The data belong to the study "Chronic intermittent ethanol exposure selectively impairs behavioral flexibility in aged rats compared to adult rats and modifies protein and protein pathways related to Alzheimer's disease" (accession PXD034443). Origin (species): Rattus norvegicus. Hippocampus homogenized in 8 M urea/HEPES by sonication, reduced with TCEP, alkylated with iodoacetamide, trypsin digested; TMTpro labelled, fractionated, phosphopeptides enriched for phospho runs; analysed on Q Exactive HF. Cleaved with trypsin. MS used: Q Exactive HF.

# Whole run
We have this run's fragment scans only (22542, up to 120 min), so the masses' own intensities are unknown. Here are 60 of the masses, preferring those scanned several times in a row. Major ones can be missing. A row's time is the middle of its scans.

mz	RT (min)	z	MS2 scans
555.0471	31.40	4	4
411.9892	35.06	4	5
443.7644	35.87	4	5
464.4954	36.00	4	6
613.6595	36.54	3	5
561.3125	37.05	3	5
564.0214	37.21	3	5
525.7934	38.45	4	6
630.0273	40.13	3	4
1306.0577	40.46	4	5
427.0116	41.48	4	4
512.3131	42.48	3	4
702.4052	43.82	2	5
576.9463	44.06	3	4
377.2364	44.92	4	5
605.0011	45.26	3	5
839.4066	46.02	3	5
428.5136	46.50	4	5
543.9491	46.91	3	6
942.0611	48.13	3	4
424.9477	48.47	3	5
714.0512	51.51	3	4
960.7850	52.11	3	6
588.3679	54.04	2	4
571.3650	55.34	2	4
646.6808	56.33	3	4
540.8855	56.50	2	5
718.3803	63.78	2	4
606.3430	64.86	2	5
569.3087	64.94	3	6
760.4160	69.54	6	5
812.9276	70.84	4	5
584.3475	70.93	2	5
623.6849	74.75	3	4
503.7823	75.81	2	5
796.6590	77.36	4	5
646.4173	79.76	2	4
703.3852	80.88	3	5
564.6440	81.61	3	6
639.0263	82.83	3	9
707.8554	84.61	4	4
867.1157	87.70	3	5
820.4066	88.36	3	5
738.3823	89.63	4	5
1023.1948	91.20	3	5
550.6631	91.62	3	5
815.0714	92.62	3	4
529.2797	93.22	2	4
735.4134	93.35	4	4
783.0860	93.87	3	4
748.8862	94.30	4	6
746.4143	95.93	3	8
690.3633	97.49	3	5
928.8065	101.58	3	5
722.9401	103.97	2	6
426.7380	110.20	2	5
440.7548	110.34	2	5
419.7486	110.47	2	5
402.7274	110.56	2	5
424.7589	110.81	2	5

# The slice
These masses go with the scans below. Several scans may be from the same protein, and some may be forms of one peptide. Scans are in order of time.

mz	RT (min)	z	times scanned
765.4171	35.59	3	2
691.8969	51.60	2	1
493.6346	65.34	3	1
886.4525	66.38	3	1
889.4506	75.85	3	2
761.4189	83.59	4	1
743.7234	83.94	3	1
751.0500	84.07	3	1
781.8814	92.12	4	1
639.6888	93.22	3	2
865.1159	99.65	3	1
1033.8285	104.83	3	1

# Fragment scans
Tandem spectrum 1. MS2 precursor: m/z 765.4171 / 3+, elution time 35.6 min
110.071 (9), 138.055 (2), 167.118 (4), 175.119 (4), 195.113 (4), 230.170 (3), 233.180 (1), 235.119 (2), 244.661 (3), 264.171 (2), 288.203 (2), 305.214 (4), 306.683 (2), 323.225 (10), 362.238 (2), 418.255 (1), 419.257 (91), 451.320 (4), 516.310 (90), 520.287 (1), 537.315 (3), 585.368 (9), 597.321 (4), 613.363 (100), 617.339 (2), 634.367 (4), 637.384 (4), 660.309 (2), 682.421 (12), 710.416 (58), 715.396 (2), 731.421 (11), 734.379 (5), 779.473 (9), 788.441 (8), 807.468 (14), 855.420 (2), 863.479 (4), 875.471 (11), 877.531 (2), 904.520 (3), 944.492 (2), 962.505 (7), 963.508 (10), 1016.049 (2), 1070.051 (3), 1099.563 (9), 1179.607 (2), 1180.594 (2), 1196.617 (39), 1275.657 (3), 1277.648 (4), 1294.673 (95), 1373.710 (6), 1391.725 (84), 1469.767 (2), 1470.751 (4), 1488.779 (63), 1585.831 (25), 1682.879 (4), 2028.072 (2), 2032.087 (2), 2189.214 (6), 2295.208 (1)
Call: (tmtpro)-GGPPPPPPPPHSSGPPPPPAR
Confidence: 0.99
Alternative assignments: nothing close
Protein: Actin nucleation-promoting factor WASL (Wasl, O08816)
Interpreted peaks:
175.119  y1
537.315  y5
634.367  y6
731.421  y7
788.441  y8
875.471  y9
962.505  y10
1099.563  y11
1196.617  y12
362.238  b1
419.257  b2
516.310  b3
613.363  b4
710.416  b5
807.468  b6
904.520  b7
520.287  y5-NH3
617.339  y6-NH3
944.492  y10-H2O
1275.657  y13-H2O
1469.767  y15-H2O
1470.751  y15-NH3
1488.779  b13-H2O
1016.049  b19-H2O++
585.368  a4
682.421  a5
779.473  a6
167.118  internal PP-CO
195.113  internal PP
235.119  internal PH
110.071  immonium H
305.214  intact tag

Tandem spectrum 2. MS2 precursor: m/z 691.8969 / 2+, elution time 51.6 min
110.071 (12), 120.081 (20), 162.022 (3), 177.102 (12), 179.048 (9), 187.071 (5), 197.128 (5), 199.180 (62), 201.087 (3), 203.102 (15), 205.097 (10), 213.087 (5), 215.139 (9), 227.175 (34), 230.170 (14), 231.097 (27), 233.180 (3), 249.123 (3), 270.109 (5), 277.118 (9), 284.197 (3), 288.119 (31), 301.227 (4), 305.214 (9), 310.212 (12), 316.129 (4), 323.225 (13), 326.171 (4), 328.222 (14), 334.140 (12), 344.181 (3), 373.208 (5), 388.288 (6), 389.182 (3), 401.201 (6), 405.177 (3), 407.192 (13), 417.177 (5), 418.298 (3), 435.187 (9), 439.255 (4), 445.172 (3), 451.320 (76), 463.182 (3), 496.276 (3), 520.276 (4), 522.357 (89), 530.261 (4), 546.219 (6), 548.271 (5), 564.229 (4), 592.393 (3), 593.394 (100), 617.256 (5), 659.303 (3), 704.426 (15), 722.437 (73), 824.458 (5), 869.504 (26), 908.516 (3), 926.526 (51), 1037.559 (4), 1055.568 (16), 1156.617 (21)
Call: IITEGFEAAK(tmtpro)
Confidence: 0.99
Alternative assignments: nothing close
Protein: T-complex protein 1 subunit zeta (Cct6a, F7ELS2)
Interpreted peaks:
451.320  y1
522.357  y2
593.394  y3
722.437  y4
869.504  y5
926.526  y6
1055.568  y7
1156.617  y8
227.175  b2
328.222  b3
704.426  y4-H2O
908.516  y6-H2O
1037.559  y7-H2O
310.212  b3-H2O
439.255  b4-H2O
496.276  b5-H2O
199.180  a2
177.102  internal GF-CO
187.071  internal EG
197.128  internal IT-H2O
201.087  internal EA
203.102  internal TE-CO
205.097  internal GF
213.087  internal TE-H2O
215.139  internal IT
231.097  internal TE
249.123  internal FE-CO
270.109  internal TEG-H2O
277.118  internal FE
288.119  internal TEG
316.129  internal EGF-H2O
326.171  internal ITE-H2O
334.140  internal EGF
344.181  internal ITE
401.201  internal ITEG
405.177  internal GFEA
435.187  internal TEGF
463.182  internal EGFE
120.081  immonium F
305.214  intact tag

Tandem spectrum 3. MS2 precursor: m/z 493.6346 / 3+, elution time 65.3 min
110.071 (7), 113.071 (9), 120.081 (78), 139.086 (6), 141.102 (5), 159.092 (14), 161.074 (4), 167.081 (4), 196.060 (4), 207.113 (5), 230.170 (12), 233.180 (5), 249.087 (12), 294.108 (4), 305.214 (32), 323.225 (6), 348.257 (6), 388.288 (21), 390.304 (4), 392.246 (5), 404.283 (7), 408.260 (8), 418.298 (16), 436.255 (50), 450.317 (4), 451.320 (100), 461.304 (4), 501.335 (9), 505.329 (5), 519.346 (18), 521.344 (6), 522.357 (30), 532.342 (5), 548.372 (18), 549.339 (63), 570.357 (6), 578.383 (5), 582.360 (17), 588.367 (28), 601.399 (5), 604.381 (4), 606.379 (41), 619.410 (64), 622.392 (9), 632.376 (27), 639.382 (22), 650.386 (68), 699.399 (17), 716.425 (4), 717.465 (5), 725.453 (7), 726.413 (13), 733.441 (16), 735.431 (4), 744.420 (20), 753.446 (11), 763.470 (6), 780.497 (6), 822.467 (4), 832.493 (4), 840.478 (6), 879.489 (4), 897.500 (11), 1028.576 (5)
Call: (tmtpro)-MLTIN(-nh3)PAK(tmtpro)
Confidence: 0.75
Alternative assignments: another sequence or form [0.25]
Protein: Calcium/calmodulin-dependent protein kinase type II subunit beta (Camk2b, P08413) (or a close relative), if the peptide is right
Interpreted peaks:
451.320  y1
522.357  y2
619.410  y3
716.425  y4
436.255  b1
549.339  b2
650.386  b3
763.470  b4
1028.576  b7
505.329  y2-NH3
601.399  y3-H2O
699.399  y4-NH3
632.376  b3-H2O
408.260  a1
521.344  a2
622.392  a3
305.214  intact tag

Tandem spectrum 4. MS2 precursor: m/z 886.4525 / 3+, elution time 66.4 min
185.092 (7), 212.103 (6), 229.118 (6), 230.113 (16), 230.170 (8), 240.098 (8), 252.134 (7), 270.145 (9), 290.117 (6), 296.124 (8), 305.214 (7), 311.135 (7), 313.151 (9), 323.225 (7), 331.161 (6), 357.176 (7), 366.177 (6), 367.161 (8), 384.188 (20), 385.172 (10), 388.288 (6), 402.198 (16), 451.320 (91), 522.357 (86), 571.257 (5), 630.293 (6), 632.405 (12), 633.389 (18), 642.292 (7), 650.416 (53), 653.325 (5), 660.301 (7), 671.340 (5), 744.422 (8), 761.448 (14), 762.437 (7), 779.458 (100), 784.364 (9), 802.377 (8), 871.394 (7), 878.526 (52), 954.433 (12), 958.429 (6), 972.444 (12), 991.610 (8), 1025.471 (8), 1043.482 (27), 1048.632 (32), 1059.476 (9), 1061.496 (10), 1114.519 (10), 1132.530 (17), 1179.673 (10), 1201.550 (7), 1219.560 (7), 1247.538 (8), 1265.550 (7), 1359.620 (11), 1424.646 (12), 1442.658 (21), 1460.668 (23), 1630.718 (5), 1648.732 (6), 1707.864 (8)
Call: QTTAPATMSTAASGTTMGLVEQAK(tmtpro)
Confidence: 0.99
Alternative assignments: nothing close
Protein: Calcium/calmodulin-dependent protein kinase type II subunit beta (Camk2b, P08413)
Interpreted peaks:
451.320  y1
522.357  y2
650.416  y3
779.458  y4
878.526  y5
991.610  y6
1048.632  y7
1179.673  y8
230.113  b2
331.161  b3
402.198  b4
671.340  b7
802.377  b8
1061.496  b11
1132.530  b12
1219.560  b13
632.405  y3-H2O
633.389  y3-NH3
761.448  y4-H2O
762.437  y4-NH3
212.103  b2-H2O
313.151  b3-H2O
384.188  b4-H2O
385.172  b4-NH3
653.325  b7-H2O
784.364  b8-H2O
871.394  b9-H2O
972.444  b10-H2O
1043.482  b11-H2O
1114.519  b12-H2O
1201.550  b13-H2O
1359.620  b15-H2O
1460.668  b16-H2O
1648.732  b18-H2O
229.118  internal VE
252.134  internal TAP-H2O
270.145  internal TAP
290.117  internal TMG
357.176  internal VEQ
305.214  intact tag

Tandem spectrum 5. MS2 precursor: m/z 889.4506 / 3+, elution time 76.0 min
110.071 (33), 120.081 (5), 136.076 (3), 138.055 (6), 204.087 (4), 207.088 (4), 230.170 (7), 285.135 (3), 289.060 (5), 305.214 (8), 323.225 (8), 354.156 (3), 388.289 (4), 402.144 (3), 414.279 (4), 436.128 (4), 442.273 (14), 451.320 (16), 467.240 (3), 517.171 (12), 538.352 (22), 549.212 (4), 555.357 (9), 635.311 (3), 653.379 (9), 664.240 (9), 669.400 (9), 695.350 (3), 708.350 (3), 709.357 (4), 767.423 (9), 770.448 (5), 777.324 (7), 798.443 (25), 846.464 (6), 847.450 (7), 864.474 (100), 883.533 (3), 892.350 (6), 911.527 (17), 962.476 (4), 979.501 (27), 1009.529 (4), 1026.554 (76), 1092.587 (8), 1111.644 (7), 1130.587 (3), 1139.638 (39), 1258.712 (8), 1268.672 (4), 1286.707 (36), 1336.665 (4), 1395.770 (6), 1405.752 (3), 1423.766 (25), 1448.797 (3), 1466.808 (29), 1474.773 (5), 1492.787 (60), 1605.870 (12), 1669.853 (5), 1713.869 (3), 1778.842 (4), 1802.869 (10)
Call: (tmtpro)-HLNEIDLFHC(triox)IDPNDSK(tmtpro)
Confidence: 0.90
Alternative assignments: nothing close
Protein: Prostaglandin E synthase 3 (Ptges3, P83868)
Interpreted peaks:
451.320  y1
538.352  y2
653.379  y3
767.423  y4
864.474  y5
979.501  y6
1092.587  y7
442.273  b1
555.357  b2
669.400  b3
798.443  b4
911.527  b5
1026.554  b6
1139.638  b7
1286.707  b8
1423.766  b9
1802.869  b12
846.464  y5-H2O
847.450  y5-NH3
962.476  y6-NH3
1009.529  b6-NH3
1405.752  b9-H2O
414.279  a1
770.448  a4
883.533  a5
1111.644  a7
1258.712  a8
1395.770  a9
285.135  internal FH
289.060  internal HC(triox)
402.144  internal HC(triox)I
436.128  internal FHC(triox)
517.171  internal HC(triox)ID
549.212  internal LFHC(triox)
110.071  immonium H
120.081  immonium F
305.214  intact tag

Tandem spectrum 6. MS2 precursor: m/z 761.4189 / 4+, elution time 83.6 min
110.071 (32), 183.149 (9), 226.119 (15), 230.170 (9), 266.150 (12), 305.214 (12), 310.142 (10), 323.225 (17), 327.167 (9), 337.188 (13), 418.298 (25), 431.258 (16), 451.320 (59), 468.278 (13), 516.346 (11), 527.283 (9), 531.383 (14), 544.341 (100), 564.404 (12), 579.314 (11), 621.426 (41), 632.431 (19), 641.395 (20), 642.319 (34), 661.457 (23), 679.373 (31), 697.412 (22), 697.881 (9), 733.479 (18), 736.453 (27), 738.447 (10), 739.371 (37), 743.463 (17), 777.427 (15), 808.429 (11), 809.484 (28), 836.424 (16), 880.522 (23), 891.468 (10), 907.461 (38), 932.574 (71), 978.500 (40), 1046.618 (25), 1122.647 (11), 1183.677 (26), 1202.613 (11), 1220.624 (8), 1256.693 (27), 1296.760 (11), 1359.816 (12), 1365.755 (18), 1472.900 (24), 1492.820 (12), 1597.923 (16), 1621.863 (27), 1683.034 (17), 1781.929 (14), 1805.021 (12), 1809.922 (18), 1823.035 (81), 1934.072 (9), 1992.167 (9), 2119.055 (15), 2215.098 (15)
Call: (tmtpro)-GS(ph)LPPAALEPQTTVIHNPVDGIK(tmtpro)
Confidence: 0.98
Alternative assignments: nothing close
Protein: Calcium/calmodulin-dependent protein kinase type II subunit beta (Camk2b, P08413)
Interpreted peaks:
451.320  y1
564.404  y2
621.426  y3
736.453  y4
932.574  y6
1046.618  y7
1183.677  y8
1296.760  y9
1597.923  y12
1823.035  y14
642.319  b3
739.371  b4
836.424  b5
907.461  b6
978.500  b7
1220.624  b9
1805.021  y14-H2O
1934.072  y15-H2O
431.258  b2-H3PO4
544.341  b3-H3PO4
641.395  b4-H3PO4
738.447  b5-H3PO4
809.484  b6-H3PO4
880.522  b7-H3PO4
1122.647  b9-H3PO4
1202.613  b9-H2O
808.429  a5
226.119  internal PQ
266.150  internal PPA
327.167  internal PQT
337.188  internal PPAA
527.283  internal PQTTV
579.314  internal PPAALE
110.071  immonium H
305.214  intact tag

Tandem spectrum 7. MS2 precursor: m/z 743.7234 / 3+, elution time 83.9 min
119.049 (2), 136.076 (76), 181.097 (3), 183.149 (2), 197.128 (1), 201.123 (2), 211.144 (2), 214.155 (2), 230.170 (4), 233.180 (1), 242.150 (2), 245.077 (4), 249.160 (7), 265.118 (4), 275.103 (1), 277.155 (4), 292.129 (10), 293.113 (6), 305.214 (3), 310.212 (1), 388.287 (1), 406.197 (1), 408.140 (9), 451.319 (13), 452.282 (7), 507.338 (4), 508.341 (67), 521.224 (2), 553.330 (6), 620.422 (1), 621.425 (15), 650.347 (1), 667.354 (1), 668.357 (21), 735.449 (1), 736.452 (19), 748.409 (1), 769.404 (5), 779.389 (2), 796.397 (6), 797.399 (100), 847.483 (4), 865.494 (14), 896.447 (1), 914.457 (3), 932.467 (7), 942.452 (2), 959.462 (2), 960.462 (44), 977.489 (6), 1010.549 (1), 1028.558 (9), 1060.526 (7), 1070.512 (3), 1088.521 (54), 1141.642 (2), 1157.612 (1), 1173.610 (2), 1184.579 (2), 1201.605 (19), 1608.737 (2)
Call: (tmtpro)-FTDEYQLYEDIGK(tmtpro)
Confidence: 0.99
Alternative assignments: nothing close
Protein: Calcium/calmodulin-dependent protein kinase type II subunit beta (Camk2b, P08413)
Interpreted peaks:
451.319  y1
508.341  y2
621.425  y3
736.452  y4
865.494  y5
1028.558  y6
1141.642  y7
452.282  b1
553.330  b2
668.357  b3
797.399  b4
960.462  b5
1088.521  b6
1201.605  b7
1608.737  b10
847.483  y5-H2O
1010.549  y6-H2O
650.347  b3-H2O
779.389  b4-H2O
942.452  b5-H2O
1070.512  b6-H2O
1184.579  b7-NH3
769.404  a4
932.467  a5
1060.526  a6
1173.610  a7
214.155  internal QL-CO
242.150  internal QL
245.077  internal DE
249.160  internal LY-CO
265.118  internal EY-CO
275.103  internal EY-H2O
277.155  internal LY
292.129  internal YQ
293.113  internal EY
406.197  internal LYE
408.140  internal DEY
521.224  internal LYED
136.076  immonium Y
305.214  intact tag

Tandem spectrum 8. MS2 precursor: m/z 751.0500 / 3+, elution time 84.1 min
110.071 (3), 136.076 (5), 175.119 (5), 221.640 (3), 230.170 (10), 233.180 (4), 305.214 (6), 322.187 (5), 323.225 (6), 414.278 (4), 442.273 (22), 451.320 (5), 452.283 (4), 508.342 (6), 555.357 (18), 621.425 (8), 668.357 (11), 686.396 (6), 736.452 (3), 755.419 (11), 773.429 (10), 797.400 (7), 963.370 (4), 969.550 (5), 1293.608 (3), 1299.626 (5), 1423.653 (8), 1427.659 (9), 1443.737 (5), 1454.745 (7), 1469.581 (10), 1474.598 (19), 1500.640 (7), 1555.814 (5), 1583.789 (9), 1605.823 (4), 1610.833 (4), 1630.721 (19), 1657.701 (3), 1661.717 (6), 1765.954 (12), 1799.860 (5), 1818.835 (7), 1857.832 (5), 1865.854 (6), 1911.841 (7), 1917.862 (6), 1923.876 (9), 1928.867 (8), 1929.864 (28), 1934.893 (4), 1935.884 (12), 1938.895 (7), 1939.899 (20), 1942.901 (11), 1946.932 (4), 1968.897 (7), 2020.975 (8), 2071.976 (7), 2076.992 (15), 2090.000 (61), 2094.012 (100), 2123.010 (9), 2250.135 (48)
Call: (tmtpro)-FTDEYQLYEDIGK(tmtpro) + a sodium ion in place of a proton (+21.982 Da) (site open)
Confidence: 0.40
Alternative assignments: another sequence or form [0.60]
Protein: Calcium/calmodulin-dependent protein kinase type II subunit beta (Camk2b, P08413), if the peptide is right
Interpreted peaks:
451.320  y1
508.342  y2
621.425  y3
736.452  y4
1454.745  y9
1583.789  y10
1799.860  y12
452.283  b1
668.357  b3
797.400  b4
1630.721  b10
136.076  immonium Y
305.214  intact tag

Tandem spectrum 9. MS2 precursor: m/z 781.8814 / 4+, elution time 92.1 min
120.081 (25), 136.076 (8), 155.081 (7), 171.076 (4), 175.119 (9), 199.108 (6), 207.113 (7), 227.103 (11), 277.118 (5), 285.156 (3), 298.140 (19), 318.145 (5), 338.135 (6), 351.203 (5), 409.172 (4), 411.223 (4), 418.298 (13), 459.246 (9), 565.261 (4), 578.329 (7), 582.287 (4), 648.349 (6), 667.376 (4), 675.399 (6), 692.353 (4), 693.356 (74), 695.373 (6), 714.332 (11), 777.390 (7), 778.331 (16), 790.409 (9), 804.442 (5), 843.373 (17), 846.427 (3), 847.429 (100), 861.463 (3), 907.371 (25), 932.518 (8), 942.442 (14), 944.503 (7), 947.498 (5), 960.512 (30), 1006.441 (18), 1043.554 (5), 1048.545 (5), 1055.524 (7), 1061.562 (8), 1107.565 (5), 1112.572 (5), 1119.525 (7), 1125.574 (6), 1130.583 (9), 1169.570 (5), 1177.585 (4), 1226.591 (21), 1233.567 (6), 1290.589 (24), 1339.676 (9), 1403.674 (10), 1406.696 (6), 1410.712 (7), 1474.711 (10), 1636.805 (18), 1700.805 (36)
Call: (tmtpro)-IC(cam)DPGLTSFEPEALGNLVEGM(ox)DFHR
Confidence: 0.99
Alternative assignments: nothing close
Protein: Calcium/calmodulin-dependent protein kinase type II subunit beta (Camk2b, P08413)
Interpreted peaks:
175.119  y1
459.246  y3
778.331  y6
907.371  y7
1006.441  y8
1119.525  y9
1233.567  y10
1290.589  y11
1403.674  y12
1474.711  y13
1700.805  y15
418.298  b1
578.329  b2
693.356  b3
790.409  b4
847.429  b5
960.512  b6
1061.562  b7
714.332  y6-CH4SO
843.373  y7-CH4SO
942.442  y8-CH4SO
1055.524  y9-CH4SO
1169.570  y10-CH4SO
1226.591  y11-CH4SO
1339.676  y12-CH4SO
1410.712  y13-CH4SO
1636.805  y15-CH4SO
1043.554  b7-H2O
1130.583  b8-H2O
1406.696  b10-H2O
932.518  a6
155.081  internal PG
199.108  internal EP-CO
227.103  internal EP
277.118  internal FE
285.156  internal LGN
298.140  internal PEA
411.223  internal PEAL
582.287  internal PEALGN
120.081  immonium F

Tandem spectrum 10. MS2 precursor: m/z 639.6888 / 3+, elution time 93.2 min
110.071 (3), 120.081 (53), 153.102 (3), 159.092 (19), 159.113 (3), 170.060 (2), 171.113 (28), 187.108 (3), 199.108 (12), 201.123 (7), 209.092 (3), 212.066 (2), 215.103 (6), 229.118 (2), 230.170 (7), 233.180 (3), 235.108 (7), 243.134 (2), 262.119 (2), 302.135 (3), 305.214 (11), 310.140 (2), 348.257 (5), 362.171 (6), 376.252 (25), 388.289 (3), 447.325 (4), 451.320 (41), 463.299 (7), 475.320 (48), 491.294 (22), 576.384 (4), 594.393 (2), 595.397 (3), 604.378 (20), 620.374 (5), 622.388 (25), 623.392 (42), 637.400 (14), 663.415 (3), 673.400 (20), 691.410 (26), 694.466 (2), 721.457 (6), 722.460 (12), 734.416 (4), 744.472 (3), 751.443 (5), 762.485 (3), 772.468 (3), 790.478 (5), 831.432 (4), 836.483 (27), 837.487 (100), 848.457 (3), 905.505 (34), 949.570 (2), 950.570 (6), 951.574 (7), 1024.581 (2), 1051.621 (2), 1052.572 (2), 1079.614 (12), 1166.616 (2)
Call: (tmtpro)-WLSVDFNNWK(tmtpro)
Confidence: 0.99
Alternative assignments: nothing close
Protein: Prostaglandin E synthase 3 (Ptges3, P83868)
Interpreted peaks:
451.320  y1
637.400  y2
751.443  y3
491.294  b1
604.378  b2
691.410  b3
790.478  b4
905.505  b5
1052.572  b6
1166.616  b7
620.374  y2-NH3
734.416  y3-NH3
848.457  y4-NH3
673.400  b3-H2O
772.468  b4-H2O
463.299  a1
576.384  a2
663.415  a3
762.485  a4
1024.581  a6
302.135  internal SVD
362.171  internal VDF
120.081  immonium F
159.092  immonium W
305.214  intact tag

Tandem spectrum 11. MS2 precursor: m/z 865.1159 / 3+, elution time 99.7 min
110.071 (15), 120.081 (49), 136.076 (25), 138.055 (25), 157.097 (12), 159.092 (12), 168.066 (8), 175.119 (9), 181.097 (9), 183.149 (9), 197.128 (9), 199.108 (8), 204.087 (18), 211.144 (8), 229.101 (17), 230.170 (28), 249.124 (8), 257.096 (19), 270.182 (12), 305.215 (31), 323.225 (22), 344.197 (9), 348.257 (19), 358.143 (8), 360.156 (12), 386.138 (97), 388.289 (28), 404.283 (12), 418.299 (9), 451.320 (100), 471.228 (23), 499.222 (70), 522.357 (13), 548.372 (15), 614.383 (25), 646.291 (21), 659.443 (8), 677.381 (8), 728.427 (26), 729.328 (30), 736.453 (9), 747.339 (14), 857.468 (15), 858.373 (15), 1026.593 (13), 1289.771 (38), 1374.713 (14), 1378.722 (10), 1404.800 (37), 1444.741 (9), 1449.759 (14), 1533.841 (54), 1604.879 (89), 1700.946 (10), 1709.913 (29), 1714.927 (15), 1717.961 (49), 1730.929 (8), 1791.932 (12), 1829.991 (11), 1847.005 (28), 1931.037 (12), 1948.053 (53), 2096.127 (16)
Call: no peptide assigned

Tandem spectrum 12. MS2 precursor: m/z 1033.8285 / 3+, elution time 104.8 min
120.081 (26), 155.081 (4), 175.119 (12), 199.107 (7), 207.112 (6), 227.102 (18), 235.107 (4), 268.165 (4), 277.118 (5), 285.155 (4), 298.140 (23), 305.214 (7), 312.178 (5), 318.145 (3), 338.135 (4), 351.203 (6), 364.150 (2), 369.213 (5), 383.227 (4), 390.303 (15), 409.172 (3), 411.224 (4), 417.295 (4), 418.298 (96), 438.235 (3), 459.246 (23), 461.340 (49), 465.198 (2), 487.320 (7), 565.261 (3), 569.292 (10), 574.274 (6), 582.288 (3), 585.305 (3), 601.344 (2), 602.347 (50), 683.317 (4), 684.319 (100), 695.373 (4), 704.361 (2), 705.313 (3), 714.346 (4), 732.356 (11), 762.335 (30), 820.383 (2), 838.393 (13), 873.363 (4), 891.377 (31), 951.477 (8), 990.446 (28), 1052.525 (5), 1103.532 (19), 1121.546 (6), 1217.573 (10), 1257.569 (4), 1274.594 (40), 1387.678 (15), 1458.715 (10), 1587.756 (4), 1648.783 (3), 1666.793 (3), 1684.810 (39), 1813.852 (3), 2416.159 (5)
Relative to scan 9, this peptide measures about 25.03 Da lighter. Shared peaks include scan 9's b1, y1 and y3.
Call: (tmtpro)-IC(triox)DPGLTSFEPEALGNLVEGMDFHR
Confidence: 0.90
Alternative assignments: nothing close
Protein: Calcium/calmodulin-dependent protein kinase type II subunit beta (Camk2b, P08413)
Interpreted peaks:
175.119  y1
312.178  y2
459.246  y3
574.274  y4
705.313  y5
762.335  y6
891.377  y7
990.446  y8
1103.532  y9
1217.573  y10
1274.594  y11
1387.678  y12
1458.715  y13
1587.756  y14
1684.810  y15
1813.852  y16
2416.159  y22
418.298  b1
569.292  b2
684.319  b3
838.393  b5
951.477  b6
1052.525  b7
873.363  y7-H2O
1257.569  y11-NH3
1666.793  y15-H2O
820.383  b5-H2O
1121.546  b8-H2O
390.303  a1
155.081  internal PG
199.107  internal EP-CO
207.112  internal SF-CO
227.102  internal EP
235.107  internal SF
268.165  internal PGL
277.118  internal FE
285.155  internal LGN
298.140  internal PEA
364.150  internal SFE
369.213  internal PGLT
411.224  internal PEAL
465.198  internal TSFE
582.288  internal PEALGN
120.081  immonium F
305.214  intact tag

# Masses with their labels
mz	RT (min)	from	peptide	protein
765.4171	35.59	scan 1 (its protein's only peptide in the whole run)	(tmtpro)-GGPPPPPPPPHSSGPPPPPAR	Wasl (rests on one peptide)
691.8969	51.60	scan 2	IITEGFEAAK(tmtpro)	Cct6a
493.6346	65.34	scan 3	(tmtpro)-MLTIN(-nh3)PAK(tmtpro) (uncertain)	Camk2b (or a close relative), if the peptide is right
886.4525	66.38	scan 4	QTTAPATMSTAASGTTMGLVEQAK(tmtpro)	Camk2b
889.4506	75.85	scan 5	(tmtpro)-HLNEIDLFHC(triox)IDPNDSK(tmtpro)	Ptges3
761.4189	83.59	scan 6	(tmtpro)-GS(ph)LPPAALEPQTTVIHNPVDGIK(tmtpro)	Camk2b
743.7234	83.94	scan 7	(tmtpro)-FTDEYQLYEDIGK(tmtpro)	Camk2b
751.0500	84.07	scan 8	(tmtpro)-FTDEYQLYEDIGK(tmtpro) plus a sodium ion in place of a proton (+21.982 Da), site not determined (only a guess)	Camk2b, if the peptide is right
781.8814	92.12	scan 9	(tmtpro)-IC(cam)DPGLTSFEPEALGNLVEGM(ox)DFHR	Camk2b
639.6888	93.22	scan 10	(tmtpro)-WLSVDFNNWK(tmtpro)	Ptges3
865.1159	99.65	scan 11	unknown	-
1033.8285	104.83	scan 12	(tmtpro)-IC(triox)DPGLTSFEPEALGNLVEGMDFHR	Camk2b

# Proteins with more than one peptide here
- Scans 4, 6, 7, 9 and 12: 4 peptides of Calcium/calmodulin-dependent protein kinase type II subunit beta (Camk2b, P08413). These scans cover residues 10-22, 319-342, 370-392 and 436-460 of its 542 residues. Scans 3 and 8 may belong here too.
- Scans 5 and 10: 2 peptides of Prostaglandin E synthase 3 (Ptges3, P83868). These scans cover residues 49-65 and 98-107 of its 160 residues.